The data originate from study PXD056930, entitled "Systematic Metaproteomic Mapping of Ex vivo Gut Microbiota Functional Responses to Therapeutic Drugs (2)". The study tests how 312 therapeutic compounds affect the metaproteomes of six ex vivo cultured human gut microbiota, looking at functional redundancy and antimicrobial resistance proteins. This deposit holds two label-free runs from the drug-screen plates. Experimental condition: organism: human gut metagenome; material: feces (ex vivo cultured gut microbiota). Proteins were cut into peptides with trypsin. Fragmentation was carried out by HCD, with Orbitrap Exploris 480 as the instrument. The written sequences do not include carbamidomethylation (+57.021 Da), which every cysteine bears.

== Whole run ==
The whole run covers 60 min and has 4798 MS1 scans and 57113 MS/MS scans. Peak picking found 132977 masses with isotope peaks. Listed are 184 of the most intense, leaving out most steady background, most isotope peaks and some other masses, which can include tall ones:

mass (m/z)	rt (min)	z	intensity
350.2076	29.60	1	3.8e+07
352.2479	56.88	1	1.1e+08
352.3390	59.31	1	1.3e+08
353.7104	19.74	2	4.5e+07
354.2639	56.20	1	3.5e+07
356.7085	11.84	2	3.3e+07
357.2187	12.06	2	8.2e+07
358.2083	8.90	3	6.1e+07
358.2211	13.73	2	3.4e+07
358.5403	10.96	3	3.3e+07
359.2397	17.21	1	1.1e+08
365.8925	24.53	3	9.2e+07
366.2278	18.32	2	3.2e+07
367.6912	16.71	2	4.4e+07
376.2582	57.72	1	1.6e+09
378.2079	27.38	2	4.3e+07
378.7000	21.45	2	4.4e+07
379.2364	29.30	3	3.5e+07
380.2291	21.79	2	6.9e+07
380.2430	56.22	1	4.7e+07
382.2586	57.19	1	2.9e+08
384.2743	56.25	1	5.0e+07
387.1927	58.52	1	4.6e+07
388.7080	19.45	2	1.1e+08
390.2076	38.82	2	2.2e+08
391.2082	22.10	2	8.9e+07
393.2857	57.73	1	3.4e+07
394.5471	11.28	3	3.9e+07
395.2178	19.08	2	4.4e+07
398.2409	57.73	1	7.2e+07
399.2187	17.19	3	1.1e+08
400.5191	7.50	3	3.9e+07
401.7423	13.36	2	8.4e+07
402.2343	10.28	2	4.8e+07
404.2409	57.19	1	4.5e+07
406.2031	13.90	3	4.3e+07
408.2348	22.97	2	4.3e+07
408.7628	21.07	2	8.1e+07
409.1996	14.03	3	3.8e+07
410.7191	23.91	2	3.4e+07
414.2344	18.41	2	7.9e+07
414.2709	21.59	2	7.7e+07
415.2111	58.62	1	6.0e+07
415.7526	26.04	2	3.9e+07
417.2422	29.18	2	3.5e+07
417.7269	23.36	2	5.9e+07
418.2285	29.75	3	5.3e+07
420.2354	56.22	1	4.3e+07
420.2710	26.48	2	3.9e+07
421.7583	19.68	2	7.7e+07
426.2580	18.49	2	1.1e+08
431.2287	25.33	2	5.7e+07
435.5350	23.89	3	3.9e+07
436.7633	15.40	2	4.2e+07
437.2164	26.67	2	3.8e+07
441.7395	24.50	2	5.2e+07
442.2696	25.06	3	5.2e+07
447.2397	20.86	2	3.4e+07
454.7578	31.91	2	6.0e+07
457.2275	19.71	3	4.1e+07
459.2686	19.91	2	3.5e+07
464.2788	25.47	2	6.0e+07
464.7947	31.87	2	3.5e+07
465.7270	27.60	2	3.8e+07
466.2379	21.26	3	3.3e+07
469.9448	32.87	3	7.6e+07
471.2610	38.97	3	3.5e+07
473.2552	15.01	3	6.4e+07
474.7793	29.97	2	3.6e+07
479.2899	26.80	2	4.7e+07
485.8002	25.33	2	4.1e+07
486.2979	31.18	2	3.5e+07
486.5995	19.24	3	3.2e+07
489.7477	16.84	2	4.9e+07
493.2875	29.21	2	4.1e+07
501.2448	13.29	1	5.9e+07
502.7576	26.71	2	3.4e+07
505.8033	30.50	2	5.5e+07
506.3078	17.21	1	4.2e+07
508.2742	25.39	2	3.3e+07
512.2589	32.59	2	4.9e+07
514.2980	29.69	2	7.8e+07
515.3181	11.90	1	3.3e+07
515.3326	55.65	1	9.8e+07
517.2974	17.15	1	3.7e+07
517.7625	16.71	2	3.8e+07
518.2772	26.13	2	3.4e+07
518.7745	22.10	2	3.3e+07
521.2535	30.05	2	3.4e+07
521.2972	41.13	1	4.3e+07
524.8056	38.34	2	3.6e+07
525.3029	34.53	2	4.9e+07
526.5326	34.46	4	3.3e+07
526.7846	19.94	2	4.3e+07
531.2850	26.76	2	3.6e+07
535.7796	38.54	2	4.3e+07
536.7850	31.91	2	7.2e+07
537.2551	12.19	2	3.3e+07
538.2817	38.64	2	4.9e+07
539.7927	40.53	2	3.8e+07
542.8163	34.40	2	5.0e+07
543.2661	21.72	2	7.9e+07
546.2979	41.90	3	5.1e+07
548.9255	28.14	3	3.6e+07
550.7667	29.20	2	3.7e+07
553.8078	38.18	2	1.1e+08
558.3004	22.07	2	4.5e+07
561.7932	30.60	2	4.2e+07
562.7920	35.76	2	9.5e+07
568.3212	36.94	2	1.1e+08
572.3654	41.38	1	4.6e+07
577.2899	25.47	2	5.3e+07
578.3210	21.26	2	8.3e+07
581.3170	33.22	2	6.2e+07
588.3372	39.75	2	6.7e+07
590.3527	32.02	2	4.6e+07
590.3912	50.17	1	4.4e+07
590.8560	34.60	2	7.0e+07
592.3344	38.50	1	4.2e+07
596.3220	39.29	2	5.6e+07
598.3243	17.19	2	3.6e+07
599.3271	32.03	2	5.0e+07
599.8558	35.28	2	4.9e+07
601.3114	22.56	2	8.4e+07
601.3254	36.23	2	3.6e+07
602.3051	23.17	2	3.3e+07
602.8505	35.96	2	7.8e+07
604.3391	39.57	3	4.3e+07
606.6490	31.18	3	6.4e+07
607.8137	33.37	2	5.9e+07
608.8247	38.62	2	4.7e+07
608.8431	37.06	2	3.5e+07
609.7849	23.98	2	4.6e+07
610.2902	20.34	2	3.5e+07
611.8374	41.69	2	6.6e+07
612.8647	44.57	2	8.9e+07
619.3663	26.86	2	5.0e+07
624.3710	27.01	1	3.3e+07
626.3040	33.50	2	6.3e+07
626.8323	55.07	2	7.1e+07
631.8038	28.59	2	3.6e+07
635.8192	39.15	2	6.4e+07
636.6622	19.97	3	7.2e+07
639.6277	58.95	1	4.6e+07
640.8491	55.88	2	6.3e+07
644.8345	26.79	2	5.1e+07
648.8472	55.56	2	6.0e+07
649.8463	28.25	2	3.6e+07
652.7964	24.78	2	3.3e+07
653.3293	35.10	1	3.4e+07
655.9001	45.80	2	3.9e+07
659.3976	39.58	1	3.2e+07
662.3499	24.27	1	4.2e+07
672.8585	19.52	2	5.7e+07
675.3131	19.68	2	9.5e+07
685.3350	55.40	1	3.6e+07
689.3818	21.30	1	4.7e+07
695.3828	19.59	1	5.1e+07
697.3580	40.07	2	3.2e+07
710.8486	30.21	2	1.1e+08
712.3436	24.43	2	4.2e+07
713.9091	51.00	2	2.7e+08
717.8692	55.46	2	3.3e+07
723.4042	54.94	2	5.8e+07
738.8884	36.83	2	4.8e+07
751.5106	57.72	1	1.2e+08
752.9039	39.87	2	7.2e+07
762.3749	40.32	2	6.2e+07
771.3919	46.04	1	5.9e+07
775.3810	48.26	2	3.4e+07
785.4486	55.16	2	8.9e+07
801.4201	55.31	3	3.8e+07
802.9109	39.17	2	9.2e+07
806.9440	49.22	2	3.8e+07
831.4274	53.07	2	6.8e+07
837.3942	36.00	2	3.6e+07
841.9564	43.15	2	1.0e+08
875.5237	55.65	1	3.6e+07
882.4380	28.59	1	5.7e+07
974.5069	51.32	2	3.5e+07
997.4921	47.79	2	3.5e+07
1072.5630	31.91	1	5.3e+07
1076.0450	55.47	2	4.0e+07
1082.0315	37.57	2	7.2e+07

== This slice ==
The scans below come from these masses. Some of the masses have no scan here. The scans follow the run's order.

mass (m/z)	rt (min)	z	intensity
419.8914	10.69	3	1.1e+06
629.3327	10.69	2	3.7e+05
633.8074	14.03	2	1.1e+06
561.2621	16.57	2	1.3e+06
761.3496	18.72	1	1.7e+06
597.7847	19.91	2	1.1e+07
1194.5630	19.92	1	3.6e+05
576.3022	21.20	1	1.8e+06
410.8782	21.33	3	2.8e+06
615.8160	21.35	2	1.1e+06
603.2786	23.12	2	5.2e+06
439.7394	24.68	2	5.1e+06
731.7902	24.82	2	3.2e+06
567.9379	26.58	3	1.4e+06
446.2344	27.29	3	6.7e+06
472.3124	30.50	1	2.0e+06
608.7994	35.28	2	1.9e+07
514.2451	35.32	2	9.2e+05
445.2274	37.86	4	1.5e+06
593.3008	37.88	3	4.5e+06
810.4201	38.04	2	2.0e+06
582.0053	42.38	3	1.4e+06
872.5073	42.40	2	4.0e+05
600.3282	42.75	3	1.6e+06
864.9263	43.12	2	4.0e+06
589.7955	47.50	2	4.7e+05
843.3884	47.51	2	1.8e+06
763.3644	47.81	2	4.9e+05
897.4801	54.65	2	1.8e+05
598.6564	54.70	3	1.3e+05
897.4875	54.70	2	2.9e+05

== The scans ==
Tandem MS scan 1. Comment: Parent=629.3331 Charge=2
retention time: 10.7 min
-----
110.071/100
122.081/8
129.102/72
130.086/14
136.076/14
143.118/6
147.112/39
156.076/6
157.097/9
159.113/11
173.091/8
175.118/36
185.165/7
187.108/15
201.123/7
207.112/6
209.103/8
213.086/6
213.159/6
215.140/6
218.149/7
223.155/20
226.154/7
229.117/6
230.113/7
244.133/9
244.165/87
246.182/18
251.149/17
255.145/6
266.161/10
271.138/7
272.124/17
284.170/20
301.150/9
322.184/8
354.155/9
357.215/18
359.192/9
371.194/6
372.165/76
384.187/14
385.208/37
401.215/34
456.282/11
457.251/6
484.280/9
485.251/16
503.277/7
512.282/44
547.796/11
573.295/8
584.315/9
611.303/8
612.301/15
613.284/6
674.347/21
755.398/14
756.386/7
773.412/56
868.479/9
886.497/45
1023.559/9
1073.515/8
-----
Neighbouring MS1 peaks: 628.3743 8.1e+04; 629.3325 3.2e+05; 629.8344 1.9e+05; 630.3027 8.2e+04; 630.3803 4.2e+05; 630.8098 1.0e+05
Assignments: {"147.112": "y1", "284.170": "y2", "573.295": "y5", "674.347": "y6", "773.412": "y7", "886.497": "y8", "1023.559": "y9", "512.282": "y9^2", "547.796": "y10^2", "372.165": "b3", "485.251": "b4", "584.315": "b5", "129.102": "y1-18", "130.086": "y1-17", "266.161": "y2-18", "755.398": "y7-18", "756.386": "y7-17", "868.479": "y8-18", "503.277": "y9-18^2", "354.155": "b3-18", "207.112": "a2", "185.165": "internal IV-28", "201.123": "internal VT", "209.103": "internal AH", "213.159": "internal IV", "223.155": "internal HI-28", "251.149": "internal HI", "322.184": "internal AHI", "110.071": "H immonium", "136.076": "Y immonium"}
Leading candidate: YAHIVTSTTHK
ID confidence: 0.99

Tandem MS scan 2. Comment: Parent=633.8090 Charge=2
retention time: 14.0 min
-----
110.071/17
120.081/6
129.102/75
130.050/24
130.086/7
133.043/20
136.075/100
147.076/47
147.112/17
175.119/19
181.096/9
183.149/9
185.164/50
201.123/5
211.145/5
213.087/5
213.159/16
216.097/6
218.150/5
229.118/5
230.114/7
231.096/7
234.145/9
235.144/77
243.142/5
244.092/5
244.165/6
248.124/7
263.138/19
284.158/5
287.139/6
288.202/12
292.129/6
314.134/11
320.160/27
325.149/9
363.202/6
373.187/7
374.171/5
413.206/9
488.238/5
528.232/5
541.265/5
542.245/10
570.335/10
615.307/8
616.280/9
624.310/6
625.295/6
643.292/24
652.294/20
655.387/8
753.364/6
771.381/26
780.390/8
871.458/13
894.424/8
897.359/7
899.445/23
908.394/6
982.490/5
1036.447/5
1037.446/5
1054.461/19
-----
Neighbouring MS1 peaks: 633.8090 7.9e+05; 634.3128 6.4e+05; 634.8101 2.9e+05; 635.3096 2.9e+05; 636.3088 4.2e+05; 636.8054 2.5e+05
Assignments: {"147.076": "y1", "248.124": "y2", "652.294": "y6", "780.390": "y7", "894.424": "y8", "1054.461": "y9", "213.159": "b2", "373.187": "b3", "130.050": "y1-17", "230.114": "y2-18", "231.096": "y2-17", "374.171": "y4-18", "1036.447": "y9-18", "185.164": "a2", "625.295": "prec-17^2", "133.043": "C(cam) immonium", "136.075": "Y immonium", "1037.446": "y9-18 iso1"}
Leading candidate: VLCNKPYSGTQ
ID confidence: 0.99

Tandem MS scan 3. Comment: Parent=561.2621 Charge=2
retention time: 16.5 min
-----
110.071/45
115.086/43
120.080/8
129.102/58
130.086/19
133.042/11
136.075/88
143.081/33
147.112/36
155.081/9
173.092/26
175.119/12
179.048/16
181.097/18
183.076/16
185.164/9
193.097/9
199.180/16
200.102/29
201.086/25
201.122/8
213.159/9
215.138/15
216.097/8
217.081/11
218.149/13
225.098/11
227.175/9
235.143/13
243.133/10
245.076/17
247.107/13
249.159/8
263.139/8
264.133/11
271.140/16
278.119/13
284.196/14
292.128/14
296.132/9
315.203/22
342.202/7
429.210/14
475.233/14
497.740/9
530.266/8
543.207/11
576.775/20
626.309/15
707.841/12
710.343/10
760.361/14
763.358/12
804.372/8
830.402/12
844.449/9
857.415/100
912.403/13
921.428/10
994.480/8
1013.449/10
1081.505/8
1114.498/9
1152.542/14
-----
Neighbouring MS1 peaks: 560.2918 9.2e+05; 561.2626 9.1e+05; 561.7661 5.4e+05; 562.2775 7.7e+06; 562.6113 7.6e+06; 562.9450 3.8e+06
Assignments: {"147.112": "y1", "763.358": "y6", "921.428": "y8", "201.086": "b2", "129.102": "y1-18", "130.086": "y1-17", "183.076": "b2-18", "173.092": "a2"}
Leading candidate: AEASEELMNK
ID confidence: 0.40
Runners-up: anything else, 0.60

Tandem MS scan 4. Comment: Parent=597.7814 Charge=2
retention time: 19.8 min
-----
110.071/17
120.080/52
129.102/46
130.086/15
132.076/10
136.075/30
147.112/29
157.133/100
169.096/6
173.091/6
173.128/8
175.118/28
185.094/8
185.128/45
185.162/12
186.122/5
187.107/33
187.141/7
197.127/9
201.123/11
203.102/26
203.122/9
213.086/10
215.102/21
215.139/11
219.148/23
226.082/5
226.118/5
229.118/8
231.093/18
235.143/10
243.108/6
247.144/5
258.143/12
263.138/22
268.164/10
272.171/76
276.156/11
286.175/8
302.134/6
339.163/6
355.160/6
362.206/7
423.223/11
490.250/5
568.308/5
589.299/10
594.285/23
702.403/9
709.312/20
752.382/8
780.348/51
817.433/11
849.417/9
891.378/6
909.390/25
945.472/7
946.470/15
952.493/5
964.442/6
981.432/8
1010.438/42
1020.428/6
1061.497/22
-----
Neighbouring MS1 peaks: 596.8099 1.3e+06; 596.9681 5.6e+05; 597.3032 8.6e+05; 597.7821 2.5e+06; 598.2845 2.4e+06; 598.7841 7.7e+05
Assignments: {"147.112": "y1", "276.156": "y2", "423.223": "y3", "594.285": "y5", "709.312": "y6", "355.160": "y6^2", "780.348": "y7", "909.390": "y8", "1010.438": "y9", "185.128": "b2", "286.175": "b3", "129.102": "y1-18", "130.086": "y1-17", "258.143": "y2-18", "891.378": "y8-18", "268.164": "b3-18", "157.133": "a2", "187.141": "internal LT-28", "197.127": "internal LT-18", "215.139": "internal LT", "302.134": "internal TEA", "120.080": "F immonium"}
Leading candidate: ALTEADGNFEK
ID confidence: 0.90

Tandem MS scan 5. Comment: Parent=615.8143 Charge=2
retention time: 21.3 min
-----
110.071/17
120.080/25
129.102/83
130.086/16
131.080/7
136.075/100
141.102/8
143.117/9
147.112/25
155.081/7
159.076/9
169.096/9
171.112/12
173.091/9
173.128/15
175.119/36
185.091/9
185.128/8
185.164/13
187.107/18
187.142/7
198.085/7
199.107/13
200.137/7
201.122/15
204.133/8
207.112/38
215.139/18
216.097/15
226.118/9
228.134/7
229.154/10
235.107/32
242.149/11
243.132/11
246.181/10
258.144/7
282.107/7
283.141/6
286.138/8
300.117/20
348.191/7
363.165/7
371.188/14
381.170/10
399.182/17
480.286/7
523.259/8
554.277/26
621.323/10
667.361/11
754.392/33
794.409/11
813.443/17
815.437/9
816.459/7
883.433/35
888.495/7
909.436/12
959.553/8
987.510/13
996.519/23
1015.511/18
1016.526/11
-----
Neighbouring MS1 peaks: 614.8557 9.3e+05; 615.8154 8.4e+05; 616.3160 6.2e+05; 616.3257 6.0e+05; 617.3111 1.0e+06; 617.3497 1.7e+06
Assignments: {"175.119": "y1", "554.277": "y5", "667.361": "y6", "754.392": "y7", "883.433": "y8", "996.519": "y9", "235.107": "b2", "348.191": "b3", "207.112": "a2", "258.144": "internal SIG", "110.071": "H immonium", "136.075": "Y immonium"}
Leading candidate: AYLESIGQGHR
ID confidence: 0.99

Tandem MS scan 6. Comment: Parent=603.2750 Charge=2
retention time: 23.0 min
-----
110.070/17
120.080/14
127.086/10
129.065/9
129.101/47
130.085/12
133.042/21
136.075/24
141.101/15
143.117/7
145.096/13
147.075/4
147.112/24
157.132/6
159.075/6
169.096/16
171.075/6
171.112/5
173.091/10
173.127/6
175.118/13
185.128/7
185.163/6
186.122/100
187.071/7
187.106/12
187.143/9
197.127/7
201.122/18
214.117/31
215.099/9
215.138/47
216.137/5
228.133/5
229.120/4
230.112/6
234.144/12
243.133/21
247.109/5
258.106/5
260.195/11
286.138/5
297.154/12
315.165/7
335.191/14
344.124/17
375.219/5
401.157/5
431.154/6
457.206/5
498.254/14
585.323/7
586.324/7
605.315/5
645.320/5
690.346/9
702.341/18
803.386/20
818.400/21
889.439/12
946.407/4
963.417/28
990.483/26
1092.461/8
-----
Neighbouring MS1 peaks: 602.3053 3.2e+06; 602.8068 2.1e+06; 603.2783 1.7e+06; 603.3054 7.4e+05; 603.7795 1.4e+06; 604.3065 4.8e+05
Assignments: {"147.112": "y1", "234.144": "y2", "335.191": "y3", "498.254": "y4", "645.320": "y5", "702.341": "y6", "803.386": "y7", "963.417": "y8", "1092.461": "y9", "243.133": "b2", "129.101": "y1-18", "130.085": "y1-17", "215.138": "a2", "120.080": "F immonium", "133.042": "C(cam) immonium", "136.075": "Y immonium"}
Leading candidate: LECTGFYTSK
ID confidence: 0.99

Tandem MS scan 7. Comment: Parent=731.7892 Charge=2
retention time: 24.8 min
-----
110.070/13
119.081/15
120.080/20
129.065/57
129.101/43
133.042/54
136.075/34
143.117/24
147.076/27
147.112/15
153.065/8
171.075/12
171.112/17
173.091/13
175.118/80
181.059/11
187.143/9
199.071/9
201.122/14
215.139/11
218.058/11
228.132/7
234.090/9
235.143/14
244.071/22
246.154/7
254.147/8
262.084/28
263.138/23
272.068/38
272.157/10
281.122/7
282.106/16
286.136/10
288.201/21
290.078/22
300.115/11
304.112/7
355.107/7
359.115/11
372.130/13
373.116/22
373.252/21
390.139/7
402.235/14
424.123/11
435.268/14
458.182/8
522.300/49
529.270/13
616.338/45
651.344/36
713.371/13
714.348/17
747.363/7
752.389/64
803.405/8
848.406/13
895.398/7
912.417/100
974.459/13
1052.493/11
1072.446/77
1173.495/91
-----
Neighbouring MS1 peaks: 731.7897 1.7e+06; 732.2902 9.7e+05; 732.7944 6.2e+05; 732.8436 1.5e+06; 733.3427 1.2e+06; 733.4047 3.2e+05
Assignments: {"175.118": "y1", "288.201": "y2", "435.268": "y3", "522.300": "y4", "651.344": "y5", "752.389": "y6", "912.417": "y7", "1072.446": "y8", "1173.495": "y9", "290.078": "b2", "895.398": "y7-17", "272.068": "b2-18", "373.116": "b3-18", "262.084": "a2", "120.080": "F immonium", "133.042": "C(cam) immonium"}
Leading candidate: ECTCCTESFIR
ID confidence: 0.99

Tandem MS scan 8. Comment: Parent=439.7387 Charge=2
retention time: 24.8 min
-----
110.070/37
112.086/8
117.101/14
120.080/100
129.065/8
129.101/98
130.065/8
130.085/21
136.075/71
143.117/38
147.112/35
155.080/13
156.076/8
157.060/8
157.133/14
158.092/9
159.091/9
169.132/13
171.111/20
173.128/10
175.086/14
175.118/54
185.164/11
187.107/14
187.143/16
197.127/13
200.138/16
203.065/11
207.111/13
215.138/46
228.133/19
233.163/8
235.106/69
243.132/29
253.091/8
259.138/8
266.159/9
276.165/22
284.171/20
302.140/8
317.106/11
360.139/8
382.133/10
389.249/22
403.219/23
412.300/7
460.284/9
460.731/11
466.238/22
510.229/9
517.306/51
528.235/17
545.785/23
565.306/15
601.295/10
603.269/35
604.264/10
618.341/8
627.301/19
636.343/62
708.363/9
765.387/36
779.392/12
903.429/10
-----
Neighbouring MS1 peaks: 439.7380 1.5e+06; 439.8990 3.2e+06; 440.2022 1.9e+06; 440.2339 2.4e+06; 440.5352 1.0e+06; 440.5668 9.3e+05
Assignments: {"175.118": "y1", "466.238": "y4", "565.306": "y5", "636.343": "y6", "765.387": "y7", "243.132": "b2", "158.092": "y1-17", "215.138": "a2", "112.086": "R-17 immonium", "120.080": "F immonium"}
Leading candidate: IEAVSFGR
ID confidence: 0.75
Runners-up: LGIEYQR, 0.25

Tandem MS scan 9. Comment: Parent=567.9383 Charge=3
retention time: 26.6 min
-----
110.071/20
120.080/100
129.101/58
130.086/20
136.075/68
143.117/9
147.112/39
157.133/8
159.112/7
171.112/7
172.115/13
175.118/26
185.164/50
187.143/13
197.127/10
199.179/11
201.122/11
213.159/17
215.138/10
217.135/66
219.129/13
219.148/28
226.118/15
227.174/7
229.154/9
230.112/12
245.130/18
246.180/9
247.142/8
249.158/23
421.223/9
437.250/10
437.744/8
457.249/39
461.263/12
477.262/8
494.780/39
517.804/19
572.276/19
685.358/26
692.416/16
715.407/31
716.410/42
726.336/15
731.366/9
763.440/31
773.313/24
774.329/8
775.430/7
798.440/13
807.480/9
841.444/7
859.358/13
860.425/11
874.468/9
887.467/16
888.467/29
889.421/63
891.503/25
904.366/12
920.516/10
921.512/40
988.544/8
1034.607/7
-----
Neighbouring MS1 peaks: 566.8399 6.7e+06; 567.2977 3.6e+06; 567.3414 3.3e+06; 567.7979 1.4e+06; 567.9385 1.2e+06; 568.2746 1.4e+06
Assignments: {"175.118": "y1", "457.249": "y4", "572.276": "y5", "685.358": "y6", "798.440": "y7", "773.313": "b7", "110.071": "H immonium", "136.075": "Y immonium"}
Leading candidate: HAYTGDQMILDGPQR
ID confidence: 0.90

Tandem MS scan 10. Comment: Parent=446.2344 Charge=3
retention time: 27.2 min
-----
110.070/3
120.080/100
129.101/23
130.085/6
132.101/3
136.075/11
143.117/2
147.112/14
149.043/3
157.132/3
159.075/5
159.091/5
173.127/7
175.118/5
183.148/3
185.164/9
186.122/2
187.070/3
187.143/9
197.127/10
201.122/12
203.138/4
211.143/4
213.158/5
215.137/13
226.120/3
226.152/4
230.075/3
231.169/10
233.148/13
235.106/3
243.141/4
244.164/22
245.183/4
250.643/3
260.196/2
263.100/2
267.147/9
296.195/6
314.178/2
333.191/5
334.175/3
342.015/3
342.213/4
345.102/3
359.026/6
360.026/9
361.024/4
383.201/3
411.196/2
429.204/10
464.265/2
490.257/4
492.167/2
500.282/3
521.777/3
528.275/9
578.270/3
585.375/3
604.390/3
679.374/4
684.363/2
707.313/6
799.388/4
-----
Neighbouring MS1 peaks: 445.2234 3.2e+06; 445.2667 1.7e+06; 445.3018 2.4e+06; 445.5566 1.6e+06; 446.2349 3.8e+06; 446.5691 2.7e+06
Assignments: {"147.112": "y1", "244.164": "y2", "464.265": "y8^2", "521.777": "y9^2", "129.101": "y1-18", "130.085": "y1-17", "226.152": "y2-18", "267.147": "a2", "342.213": "internal NKV", "345.102": "internal DND", "492.167": "internal FDND", "120.080": "F immonium"}
Leading candidate: FFDNDINKVPK
ID confidence: 0.99
Further peaks fit a co-eluting peptide: KGQDVVEMNWK, 3+, precursor 445.22. Ions: b2 186.122, b3 314.178, y2 333.191, b4 429.204, b5 528.275, y4 578.270, y5 707.313

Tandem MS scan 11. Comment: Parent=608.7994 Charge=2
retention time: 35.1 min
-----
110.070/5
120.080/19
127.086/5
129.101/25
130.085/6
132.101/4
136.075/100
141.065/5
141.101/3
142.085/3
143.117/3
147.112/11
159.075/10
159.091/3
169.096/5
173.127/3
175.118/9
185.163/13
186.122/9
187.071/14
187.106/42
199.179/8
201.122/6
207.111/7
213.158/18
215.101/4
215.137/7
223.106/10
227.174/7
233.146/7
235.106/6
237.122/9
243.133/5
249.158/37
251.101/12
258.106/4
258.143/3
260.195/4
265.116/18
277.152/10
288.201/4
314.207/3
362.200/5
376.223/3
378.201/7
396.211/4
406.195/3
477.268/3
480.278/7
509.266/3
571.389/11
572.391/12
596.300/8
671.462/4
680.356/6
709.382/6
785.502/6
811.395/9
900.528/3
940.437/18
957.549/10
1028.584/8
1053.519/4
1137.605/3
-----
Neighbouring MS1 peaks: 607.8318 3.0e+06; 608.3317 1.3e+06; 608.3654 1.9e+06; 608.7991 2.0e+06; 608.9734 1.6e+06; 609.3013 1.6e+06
Assignments: {"147.112": "y1", "260.195": "y2", "480.278": "y4", "680.356": "y6", "811.395": "y7", "940.437": "y8", "1053.519": "y9", "277.152": "b2", "406.195": "b3", "129.101": "y1-18", "130.085": "y1-17", "249.158": "a2", "378.201": "a3", "258.106": "internal AEG", "136.075": "Y immonium"}
Leading candidate: YLEMAEGYIK
ID confidence: 0.99

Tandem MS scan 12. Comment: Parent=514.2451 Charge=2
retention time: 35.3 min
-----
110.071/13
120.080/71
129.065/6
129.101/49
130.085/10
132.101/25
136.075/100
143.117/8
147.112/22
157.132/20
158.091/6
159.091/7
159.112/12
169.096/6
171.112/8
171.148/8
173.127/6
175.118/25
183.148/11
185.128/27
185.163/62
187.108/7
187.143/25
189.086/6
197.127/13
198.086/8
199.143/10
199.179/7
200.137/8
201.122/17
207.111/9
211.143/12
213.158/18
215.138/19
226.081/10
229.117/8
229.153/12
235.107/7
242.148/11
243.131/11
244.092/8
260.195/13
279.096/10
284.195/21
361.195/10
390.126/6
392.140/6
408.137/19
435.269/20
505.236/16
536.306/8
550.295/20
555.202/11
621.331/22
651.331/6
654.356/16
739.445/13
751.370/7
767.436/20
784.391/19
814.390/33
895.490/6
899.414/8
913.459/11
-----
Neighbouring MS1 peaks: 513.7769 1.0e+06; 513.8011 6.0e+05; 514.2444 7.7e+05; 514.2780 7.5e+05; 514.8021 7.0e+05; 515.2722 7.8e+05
Assignments: {"175.118": "y1", "435.269": "y3", "550.295": "y4", "621.331": "y5", "784.391": "y6", "899.414": "y7", "244.092": "b2", "158.091": "y1-17", "226.081": "b2-18", "390.126": "b3-17", "505.236": "prec-18^2", "120.080": "F immonium", "136.075": "Y immonium"}
Leading candidate: QDYADFLR
ID confidence: 0.99

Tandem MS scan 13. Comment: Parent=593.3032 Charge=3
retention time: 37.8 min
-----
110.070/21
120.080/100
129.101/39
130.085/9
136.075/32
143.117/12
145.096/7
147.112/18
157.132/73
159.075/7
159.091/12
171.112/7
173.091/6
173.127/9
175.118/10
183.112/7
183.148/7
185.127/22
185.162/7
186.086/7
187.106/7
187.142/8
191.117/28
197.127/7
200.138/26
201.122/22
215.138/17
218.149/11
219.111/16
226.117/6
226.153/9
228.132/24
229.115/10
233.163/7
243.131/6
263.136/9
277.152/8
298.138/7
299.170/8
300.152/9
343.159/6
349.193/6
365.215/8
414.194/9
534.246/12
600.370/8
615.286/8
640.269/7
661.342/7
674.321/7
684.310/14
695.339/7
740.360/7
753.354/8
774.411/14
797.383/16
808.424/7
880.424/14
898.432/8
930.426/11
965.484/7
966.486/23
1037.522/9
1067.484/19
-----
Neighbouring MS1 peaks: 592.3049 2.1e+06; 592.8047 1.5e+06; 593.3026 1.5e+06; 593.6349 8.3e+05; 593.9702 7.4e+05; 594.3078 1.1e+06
Assignments: {"147.112": "y1", "218.149": "y2", "615.286": "y5", "930.426": "y8", "1067.484": "y9", "534.246": "y9^2", "740.360": "y13^2", "797.383": "y14^2", "185.127": "b2", "299.170": "b3", "129.101": "y1-18", "130.085": "y1-17", "200.138": "y2-18", "201.122": "y2-17", "157.132": "a2", "300.152": "internal LDA", "343.159": "internal NLD", "414.194": "internal NLDA", "110.070": "H immonium"}
Leading candidate: ALNLDAIHDTVHEMAK
ID confidence: 0.99

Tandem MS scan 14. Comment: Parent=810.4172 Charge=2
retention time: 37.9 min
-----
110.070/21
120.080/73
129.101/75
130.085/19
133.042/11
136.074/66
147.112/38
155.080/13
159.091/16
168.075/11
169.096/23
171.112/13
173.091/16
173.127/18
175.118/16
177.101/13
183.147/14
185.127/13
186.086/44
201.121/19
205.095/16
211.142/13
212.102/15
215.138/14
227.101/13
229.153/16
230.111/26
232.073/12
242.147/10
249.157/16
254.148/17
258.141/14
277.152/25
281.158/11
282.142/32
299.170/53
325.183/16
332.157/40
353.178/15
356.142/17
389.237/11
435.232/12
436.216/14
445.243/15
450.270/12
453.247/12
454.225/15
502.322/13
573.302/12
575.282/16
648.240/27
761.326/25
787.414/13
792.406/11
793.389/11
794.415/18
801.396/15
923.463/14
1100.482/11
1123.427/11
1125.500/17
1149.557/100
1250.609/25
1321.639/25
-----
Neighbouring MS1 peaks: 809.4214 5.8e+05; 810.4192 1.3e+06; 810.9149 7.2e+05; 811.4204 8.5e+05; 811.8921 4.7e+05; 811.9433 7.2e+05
Assignments: {"147.112": "y1", "389.237": "y3", "502.322": "y4", "794.415": "y6", "923.463": "y7", "1149.557": "y9", "575.282": "y9^2", "1250.609": "y10", "1321.639": "y11", "186.086": "b2", "299.170": "b3", "129.101": "y1-18", "130.085": "y1-17", "258.141": "y2-18", "168.075": "b2-18", "281.158": "b3-18", "282.142": "b3-17", "353.178": "b4-17", "453.247": "b5-18", "454.225": "b5-17", "1100.482": "b10-18", "801.396": "prec-18^2", "155.080": "internal AT-18", "171.112": "internal GL", "173.091": "internal AT", "185.127": "internal LA", "227.101": "internal PE", "242.147": "internal GLA", "356.142": "internal PEE", "761.326": "internal PEEYEI", "136.074": "Y immonium"}
Leading candidate: QGLATPEEYEILEK
ID confidence: 0.45
Runners-up: QGLATPEEYELLEK, 0.45

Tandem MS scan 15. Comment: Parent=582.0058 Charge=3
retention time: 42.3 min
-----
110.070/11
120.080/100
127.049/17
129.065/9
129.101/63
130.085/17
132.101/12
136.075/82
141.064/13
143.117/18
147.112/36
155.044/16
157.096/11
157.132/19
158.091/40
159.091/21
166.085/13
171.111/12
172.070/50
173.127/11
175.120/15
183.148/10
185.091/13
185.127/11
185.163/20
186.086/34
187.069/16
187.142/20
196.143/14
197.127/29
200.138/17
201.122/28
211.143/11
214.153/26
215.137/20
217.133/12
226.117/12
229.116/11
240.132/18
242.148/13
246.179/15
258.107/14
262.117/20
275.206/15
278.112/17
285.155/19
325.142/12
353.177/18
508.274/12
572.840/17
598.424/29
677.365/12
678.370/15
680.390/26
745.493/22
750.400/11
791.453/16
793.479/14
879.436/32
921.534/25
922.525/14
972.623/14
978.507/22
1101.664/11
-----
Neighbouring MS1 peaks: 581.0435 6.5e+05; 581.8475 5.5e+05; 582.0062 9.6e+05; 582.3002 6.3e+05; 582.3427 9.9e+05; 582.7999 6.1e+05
Assignments: {"147.112": "y1", "275.206": "y2", "598.424": "y5", "745.493": "y6", "972.623": "y8", "1101.664": "y9", "172.070": "b2", "285.155": "b3", "129.101": "y1-18", "130.085": "y1-17", "155.044": "b2-17", "120.080": "F immonium"}
Leading candidate: GNIGVTTENIFPIIKK
ID confidence: 0.99

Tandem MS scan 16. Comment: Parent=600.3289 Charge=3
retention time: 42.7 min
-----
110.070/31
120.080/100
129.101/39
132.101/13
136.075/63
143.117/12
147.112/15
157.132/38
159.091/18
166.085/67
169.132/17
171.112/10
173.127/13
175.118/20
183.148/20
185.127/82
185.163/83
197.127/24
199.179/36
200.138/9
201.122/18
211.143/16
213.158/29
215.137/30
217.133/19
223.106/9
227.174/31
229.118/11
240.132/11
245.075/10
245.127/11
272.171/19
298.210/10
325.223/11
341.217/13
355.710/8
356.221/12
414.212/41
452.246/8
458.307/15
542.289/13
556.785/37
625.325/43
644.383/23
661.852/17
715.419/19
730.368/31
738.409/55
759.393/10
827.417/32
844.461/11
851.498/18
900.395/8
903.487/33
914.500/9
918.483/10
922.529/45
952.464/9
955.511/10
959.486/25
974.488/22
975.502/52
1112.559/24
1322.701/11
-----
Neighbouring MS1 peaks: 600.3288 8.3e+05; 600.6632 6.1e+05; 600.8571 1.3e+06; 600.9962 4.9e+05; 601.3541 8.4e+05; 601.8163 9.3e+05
Assignments: {"175.118": "y1", "272.171": "y2", "918.483": "y8", "975.502": "y9", "1112.559": "y10", "556.785": "y10^2", "1322.701": "y12", "661.852": "y12^2", "213.158": "b2", "185.163": "a2", "110.070": "H immonium", "136.075": "Y immonium"}
Leading candidate: IVYTPIHGTGMMLIPR
ID confidence: 0.90

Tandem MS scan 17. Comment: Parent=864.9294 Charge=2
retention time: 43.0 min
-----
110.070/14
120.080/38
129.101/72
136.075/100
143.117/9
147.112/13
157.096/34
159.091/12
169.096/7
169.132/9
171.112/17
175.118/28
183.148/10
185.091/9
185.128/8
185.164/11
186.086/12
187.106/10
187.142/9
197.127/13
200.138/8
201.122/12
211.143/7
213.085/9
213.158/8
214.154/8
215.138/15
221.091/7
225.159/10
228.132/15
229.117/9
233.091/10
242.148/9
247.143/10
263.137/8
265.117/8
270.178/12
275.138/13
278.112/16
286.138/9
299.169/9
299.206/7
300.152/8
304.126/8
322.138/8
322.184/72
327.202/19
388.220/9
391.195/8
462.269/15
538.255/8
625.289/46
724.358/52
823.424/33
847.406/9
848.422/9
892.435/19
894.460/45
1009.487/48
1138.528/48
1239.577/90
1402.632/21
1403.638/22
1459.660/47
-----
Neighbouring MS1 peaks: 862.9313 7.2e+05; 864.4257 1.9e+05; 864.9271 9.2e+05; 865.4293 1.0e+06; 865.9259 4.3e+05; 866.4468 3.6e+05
Assignments: {"175.118": "y1", "322.184": "y2", "538.255": "y4", "625.289": "y5", "724.358": "y6", "823.424": "y7", "894.460": "y8", "1009.487": "y9", "1138.528": "y10", "1239.577": "y11", "1402.632": "y12", "1459.660": "y13", "157.096": "b2", "270.178": "b3", "327.202": "b4", "129.101": "a2", "299.206": "a4", "143.117": "internal LG-28", "169.096": "internal VS-18", "171.112": "internal LG", "185.164": "internal VL-28", "187.106": "internal VS", "213.158": "internal VL", "221.091": "internal GY", "265.117": "internal YT", "286.138": "internal DAV", "304.126": "internal GYT-18", "322.138": "internal GYT", "120.080": "F immonium", "136.075": "Y immonium", "1403.638": "y12 iso1"}
Leading candidate: GVLGYTEDAVVSTDFR
ID confidence: 0.99

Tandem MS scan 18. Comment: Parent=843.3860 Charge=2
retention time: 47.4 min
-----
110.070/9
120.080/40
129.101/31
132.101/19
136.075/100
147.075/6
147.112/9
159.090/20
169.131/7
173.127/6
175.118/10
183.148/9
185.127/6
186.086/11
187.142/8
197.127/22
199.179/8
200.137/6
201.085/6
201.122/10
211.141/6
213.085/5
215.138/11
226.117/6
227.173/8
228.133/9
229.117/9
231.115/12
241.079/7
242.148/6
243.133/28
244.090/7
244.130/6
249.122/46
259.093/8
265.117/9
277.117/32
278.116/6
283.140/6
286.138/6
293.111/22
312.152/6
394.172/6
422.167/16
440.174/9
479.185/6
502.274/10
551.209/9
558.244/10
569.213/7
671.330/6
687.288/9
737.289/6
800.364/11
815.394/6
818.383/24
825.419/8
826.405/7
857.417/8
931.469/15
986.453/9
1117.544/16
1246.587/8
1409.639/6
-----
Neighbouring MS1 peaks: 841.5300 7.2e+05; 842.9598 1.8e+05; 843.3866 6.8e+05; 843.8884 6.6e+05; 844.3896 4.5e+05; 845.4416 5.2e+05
Assignments: {"132.101": "y1", "818.383": "y7", "931.469": "y8", "1117.544": "y9", "1246.587": "y10", "1409.639": "y11", "277.117": "b2", "440.174": "b3", "569.213": "b4", "243.133": "y2-18", "558.244": "y5-17", "800.364": "y7-18", "422.167": "b3-18", "551.209": "b4-18", "737.289": "b5-18", "249.122": "a2", "186.086": "internal GQ", "265.117": "internal YE-28", "293.111": "internal YE", "479.185": "internal YEW", "120.080": "F immonium", "136.075": "Y immonium", "159.090": "W immonium"}
Leading candidate: EFYEWLKDGQEEI
ID confidence: 0.99

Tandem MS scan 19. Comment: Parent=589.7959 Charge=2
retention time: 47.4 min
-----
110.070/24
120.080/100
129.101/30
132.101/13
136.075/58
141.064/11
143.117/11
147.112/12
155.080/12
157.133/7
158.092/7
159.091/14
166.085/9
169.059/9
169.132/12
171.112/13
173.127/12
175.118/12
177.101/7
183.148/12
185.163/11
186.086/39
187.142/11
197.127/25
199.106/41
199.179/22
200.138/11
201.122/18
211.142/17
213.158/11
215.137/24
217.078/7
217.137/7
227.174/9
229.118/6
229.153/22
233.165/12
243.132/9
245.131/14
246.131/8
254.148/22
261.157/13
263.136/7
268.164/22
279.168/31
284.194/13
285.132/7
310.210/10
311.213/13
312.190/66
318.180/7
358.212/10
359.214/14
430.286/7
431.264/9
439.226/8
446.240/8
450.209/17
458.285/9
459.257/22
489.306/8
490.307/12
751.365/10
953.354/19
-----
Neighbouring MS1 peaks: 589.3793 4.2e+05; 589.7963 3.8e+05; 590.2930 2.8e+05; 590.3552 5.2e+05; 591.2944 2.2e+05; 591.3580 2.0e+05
Assignments: {"166.085": "y1", "450.209": "y3", "751.365": "y6", "186.086": "b2", "169.059": "b2-17", "158.092": "a2", "110.070": "H immonium", "120.080": "F immonium"}
Leading candidate: ANLETSIHFF
ID confidence: 0.35
Runners-up: anything else, 0.65

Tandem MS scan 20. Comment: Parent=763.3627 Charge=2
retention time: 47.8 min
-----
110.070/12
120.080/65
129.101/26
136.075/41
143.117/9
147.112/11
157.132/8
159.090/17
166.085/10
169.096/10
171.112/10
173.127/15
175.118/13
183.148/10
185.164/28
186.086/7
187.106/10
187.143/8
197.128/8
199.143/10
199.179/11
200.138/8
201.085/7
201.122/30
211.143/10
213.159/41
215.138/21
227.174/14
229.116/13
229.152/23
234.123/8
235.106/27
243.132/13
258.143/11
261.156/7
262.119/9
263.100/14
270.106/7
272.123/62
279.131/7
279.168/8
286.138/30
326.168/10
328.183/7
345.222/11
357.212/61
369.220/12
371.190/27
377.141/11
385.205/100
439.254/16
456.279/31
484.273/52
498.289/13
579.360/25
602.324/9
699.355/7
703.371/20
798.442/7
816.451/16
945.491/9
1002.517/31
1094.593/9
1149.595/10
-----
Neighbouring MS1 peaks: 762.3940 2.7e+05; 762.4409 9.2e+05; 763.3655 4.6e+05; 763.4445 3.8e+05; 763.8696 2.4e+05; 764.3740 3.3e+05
Assignments: {"175.118": "y1", "345.222": "y3", "602.324": "y6", "703.371": "y7", "816.451": "y8", "945.491": "y9", "1002.517": "y10", "1149.595": "y11", "263.100": "b2", "377.141": "b3", "798.442": "y8-18", "235.106": "a2", "286.138": "internal DIG", "357.212": "internal ITAA", "371.190": "internal AADI", "120.080": "F immonium"}
Leading candidate: DFNFGEITAADIGR
ID confidence: 0.90

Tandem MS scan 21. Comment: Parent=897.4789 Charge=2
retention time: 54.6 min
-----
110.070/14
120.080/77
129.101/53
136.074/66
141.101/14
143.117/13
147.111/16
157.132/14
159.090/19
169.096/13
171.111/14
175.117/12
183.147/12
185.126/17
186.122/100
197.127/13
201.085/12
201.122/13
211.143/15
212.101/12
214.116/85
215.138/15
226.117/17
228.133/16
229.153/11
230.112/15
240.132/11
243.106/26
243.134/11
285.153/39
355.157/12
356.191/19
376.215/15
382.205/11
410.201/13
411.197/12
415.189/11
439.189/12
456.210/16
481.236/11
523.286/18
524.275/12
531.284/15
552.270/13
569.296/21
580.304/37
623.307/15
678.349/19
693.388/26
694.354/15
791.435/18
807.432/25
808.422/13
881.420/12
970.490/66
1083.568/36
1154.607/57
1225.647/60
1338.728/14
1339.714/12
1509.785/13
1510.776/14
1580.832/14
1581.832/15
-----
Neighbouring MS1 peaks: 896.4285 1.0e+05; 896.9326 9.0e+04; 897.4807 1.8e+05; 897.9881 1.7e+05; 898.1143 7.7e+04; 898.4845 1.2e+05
Assignments: {"147.111": "y1", "376.215": "y4", "523.286": "y5", "580.304": "y6", "693.388": "y7", "807.432": "y8", "970.490": "y9", "1083.568": "y10", "1154.607": "y11", "1225.647": "y12", "1338.728": "y13", "1509.785": "y15", "1580.832": "y16", "214.116": "b2", "285.153": "b3", "456.210": "b5", "569.296": "b6", "129.101": "y1-18", "201.122": "y2-17", "439.189": "b5-17", "552.270": "b6-17", "623.307": "b7-17", "694.354": "b8-17", "186.122": "a2", "143.117": "internal VA-28", "157.132": "internal LA-28", "171.111": "internal VA", "185.126": "internal LA", "212.101": "internal GTA-18", "228.133": "internal NL", "230.112": "internal GTA", "243.106": "internal AGN", "356.191": "internal AGNL", "120.080": "F immonium", "136.074": "Y immonium", "1510.776": "y15 iso1", "1581.832": "y16 iso1"}
Leading candidate: NVAGNLAAIYNLGFGTAK
ID confidence: 0.99

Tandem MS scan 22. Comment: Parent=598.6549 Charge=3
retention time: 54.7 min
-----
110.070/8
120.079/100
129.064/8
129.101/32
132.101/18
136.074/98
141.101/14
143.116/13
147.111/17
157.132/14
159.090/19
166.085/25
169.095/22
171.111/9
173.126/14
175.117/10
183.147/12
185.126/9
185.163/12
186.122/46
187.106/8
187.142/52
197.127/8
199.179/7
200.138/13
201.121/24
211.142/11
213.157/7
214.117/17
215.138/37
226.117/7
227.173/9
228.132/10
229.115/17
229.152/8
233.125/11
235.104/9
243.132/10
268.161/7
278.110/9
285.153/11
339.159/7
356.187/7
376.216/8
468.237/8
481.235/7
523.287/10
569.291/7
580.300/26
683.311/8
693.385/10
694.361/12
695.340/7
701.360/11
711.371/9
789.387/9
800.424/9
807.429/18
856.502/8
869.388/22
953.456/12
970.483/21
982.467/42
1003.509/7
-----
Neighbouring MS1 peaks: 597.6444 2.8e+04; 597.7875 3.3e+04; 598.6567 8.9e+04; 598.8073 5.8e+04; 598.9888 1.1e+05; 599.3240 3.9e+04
Same neutral mass as scan 21, at another charge and at about the same time. The peaks in common include scan 21's b3, y1, y4, y5, y6, y7, y8 and y9.
Assignments: {"147.111": "y1", "376.216": "y4", "523.287": "y5", "580.300": "y6", "693.385": "y7", "807.429": "y8", "970.483": "y9", "214.117": "b2", "285.153": "b3", "711.371": "b8", "129.101": "y1-18", "200.138": "y2-18", "201.121": "y2-17", "953.456": "y9-17", "569.291": "y11-17^2", "186.122": "a2", "129.064": "internal AG", "143.116": "internal VA-28", "157.132": "internal LA-28", "171.111": "internal VA", "185.126": "internal LA", "228.132": "internal NL", "278.110": "internal YN", "356.187": "internal AGNL", "120.079": "F immonium", "136.074": "Y immonium"}
Leading candidate: NVAGNLAAIYNLGFGTAK
ID confidence: 0.99

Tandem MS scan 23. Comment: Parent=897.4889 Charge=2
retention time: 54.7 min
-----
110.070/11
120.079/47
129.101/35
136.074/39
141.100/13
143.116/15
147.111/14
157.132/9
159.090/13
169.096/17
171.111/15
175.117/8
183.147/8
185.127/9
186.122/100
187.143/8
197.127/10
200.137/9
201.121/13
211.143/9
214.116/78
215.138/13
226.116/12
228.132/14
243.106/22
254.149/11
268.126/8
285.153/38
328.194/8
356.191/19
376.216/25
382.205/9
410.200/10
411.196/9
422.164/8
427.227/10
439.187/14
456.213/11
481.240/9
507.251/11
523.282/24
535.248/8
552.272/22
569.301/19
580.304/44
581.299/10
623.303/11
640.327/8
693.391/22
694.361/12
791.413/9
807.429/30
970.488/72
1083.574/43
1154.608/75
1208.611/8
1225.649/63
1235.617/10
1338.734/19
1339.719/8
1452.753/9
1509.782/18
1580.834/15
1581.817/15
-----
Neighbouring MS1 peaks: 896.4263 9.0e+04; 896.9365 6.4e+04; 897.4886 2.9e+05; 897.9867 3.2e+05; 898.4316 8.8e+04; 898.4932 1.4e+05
The same precursor as scan 21 and at about the same time. Recurring here: scan 21's y8, y9, y10, y11, y12, y13, y15 and y16.
Assignments: {"147.111": "y1", "376.216": "y4", "523.282": "y5", "580.304": "y6", "693.391": "y7", "807.429": "y8", "970.488": "y9", "1083.574": "y10", "1154.608": "y11", "1225.649": "y12", "1338.734": "y13", "1509.782": "y15", "1580.834": "y16", "214.116": "b2", "285.153": "b3", "456.213": "b5", "569.301": "b6", "129.101": "y1-18", "200.137": "y2-18", "201.121": "y2-17", "1208.611": "y12-17", "268.126": "b3-17", "439.187": "b5-17", "552.272": "b6-17", "623.303": "b7-17", "186.122": "a2", "143.116": "internal VA-28", "157.132": "internal LA-28", "171.111": "internal VA", "185.127": "internal LA", "228.132": "internal NL", "243.106": "internal AGN", "356.191": "internal AGNL", "120.079": "F immonium", "136.074": "Y immonium"}
Leading candidate: NVAGNLAAIYNLGFGTAK
ID confidence: 0.90

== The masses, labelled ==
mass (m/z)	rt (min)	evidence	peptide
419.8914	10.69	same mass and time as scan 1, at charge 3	YAHIVTSTTHK
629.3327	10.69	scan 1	YAHIVTSTTHK
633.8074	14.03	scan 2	VLCNKPYSGTQ
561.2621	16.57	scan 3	AEASEELMNK (only a guess)
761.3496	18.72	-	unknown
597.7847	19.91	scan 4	ALTEADGNFEK
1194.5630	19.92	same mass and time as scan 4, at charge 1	ALTEADGNFEK
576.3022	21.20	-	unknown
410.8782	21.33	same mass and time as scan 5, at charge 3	AYLESIGQGHR
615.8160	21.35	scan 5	AYLESIGQGHR
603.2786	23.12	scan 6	LECTGFYTSK
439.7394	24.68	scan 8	IEAVSFGR (uncertain)
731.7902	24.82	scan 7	ECTCCTESFIR
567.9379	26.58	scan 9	HAYTGDQMILDGPQR
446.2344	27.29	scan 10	FFDNDINKVPK
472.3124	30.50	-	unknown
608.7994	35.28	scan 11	YLEMAEGYIK
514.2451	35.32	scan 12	QDYADFLR
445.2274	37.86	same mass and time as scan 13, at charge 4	ALNLDAIHDTVHEMAK
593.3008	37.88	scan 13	ALNLDAIHDTVHEMAK
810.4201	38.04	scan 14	QGLATPEEYEILEK (I or L uncertain)
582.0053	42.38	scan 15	GNIGVTTENIFPIIKK
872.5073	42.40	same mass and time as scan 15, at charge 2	GNIGVTTENIFPIIKK
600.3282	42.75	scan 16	IVYTPIHGTGMMLIPR
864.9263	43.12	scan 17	GVLGYTEDAVVSTDFR
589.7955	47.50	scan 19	ANLETSIHFF (only a guess)
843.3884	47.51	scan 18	EFYEWLKDGQEEI
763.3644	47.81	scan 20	DFNFGEITAADIGR
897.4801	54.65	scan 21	NVAGNLAAIYNLGFGTAK
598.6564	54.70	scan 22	NVAGNLAAIYNLGFGTAK
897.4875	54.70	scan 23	NVAGNLAAIYNLGFGTAK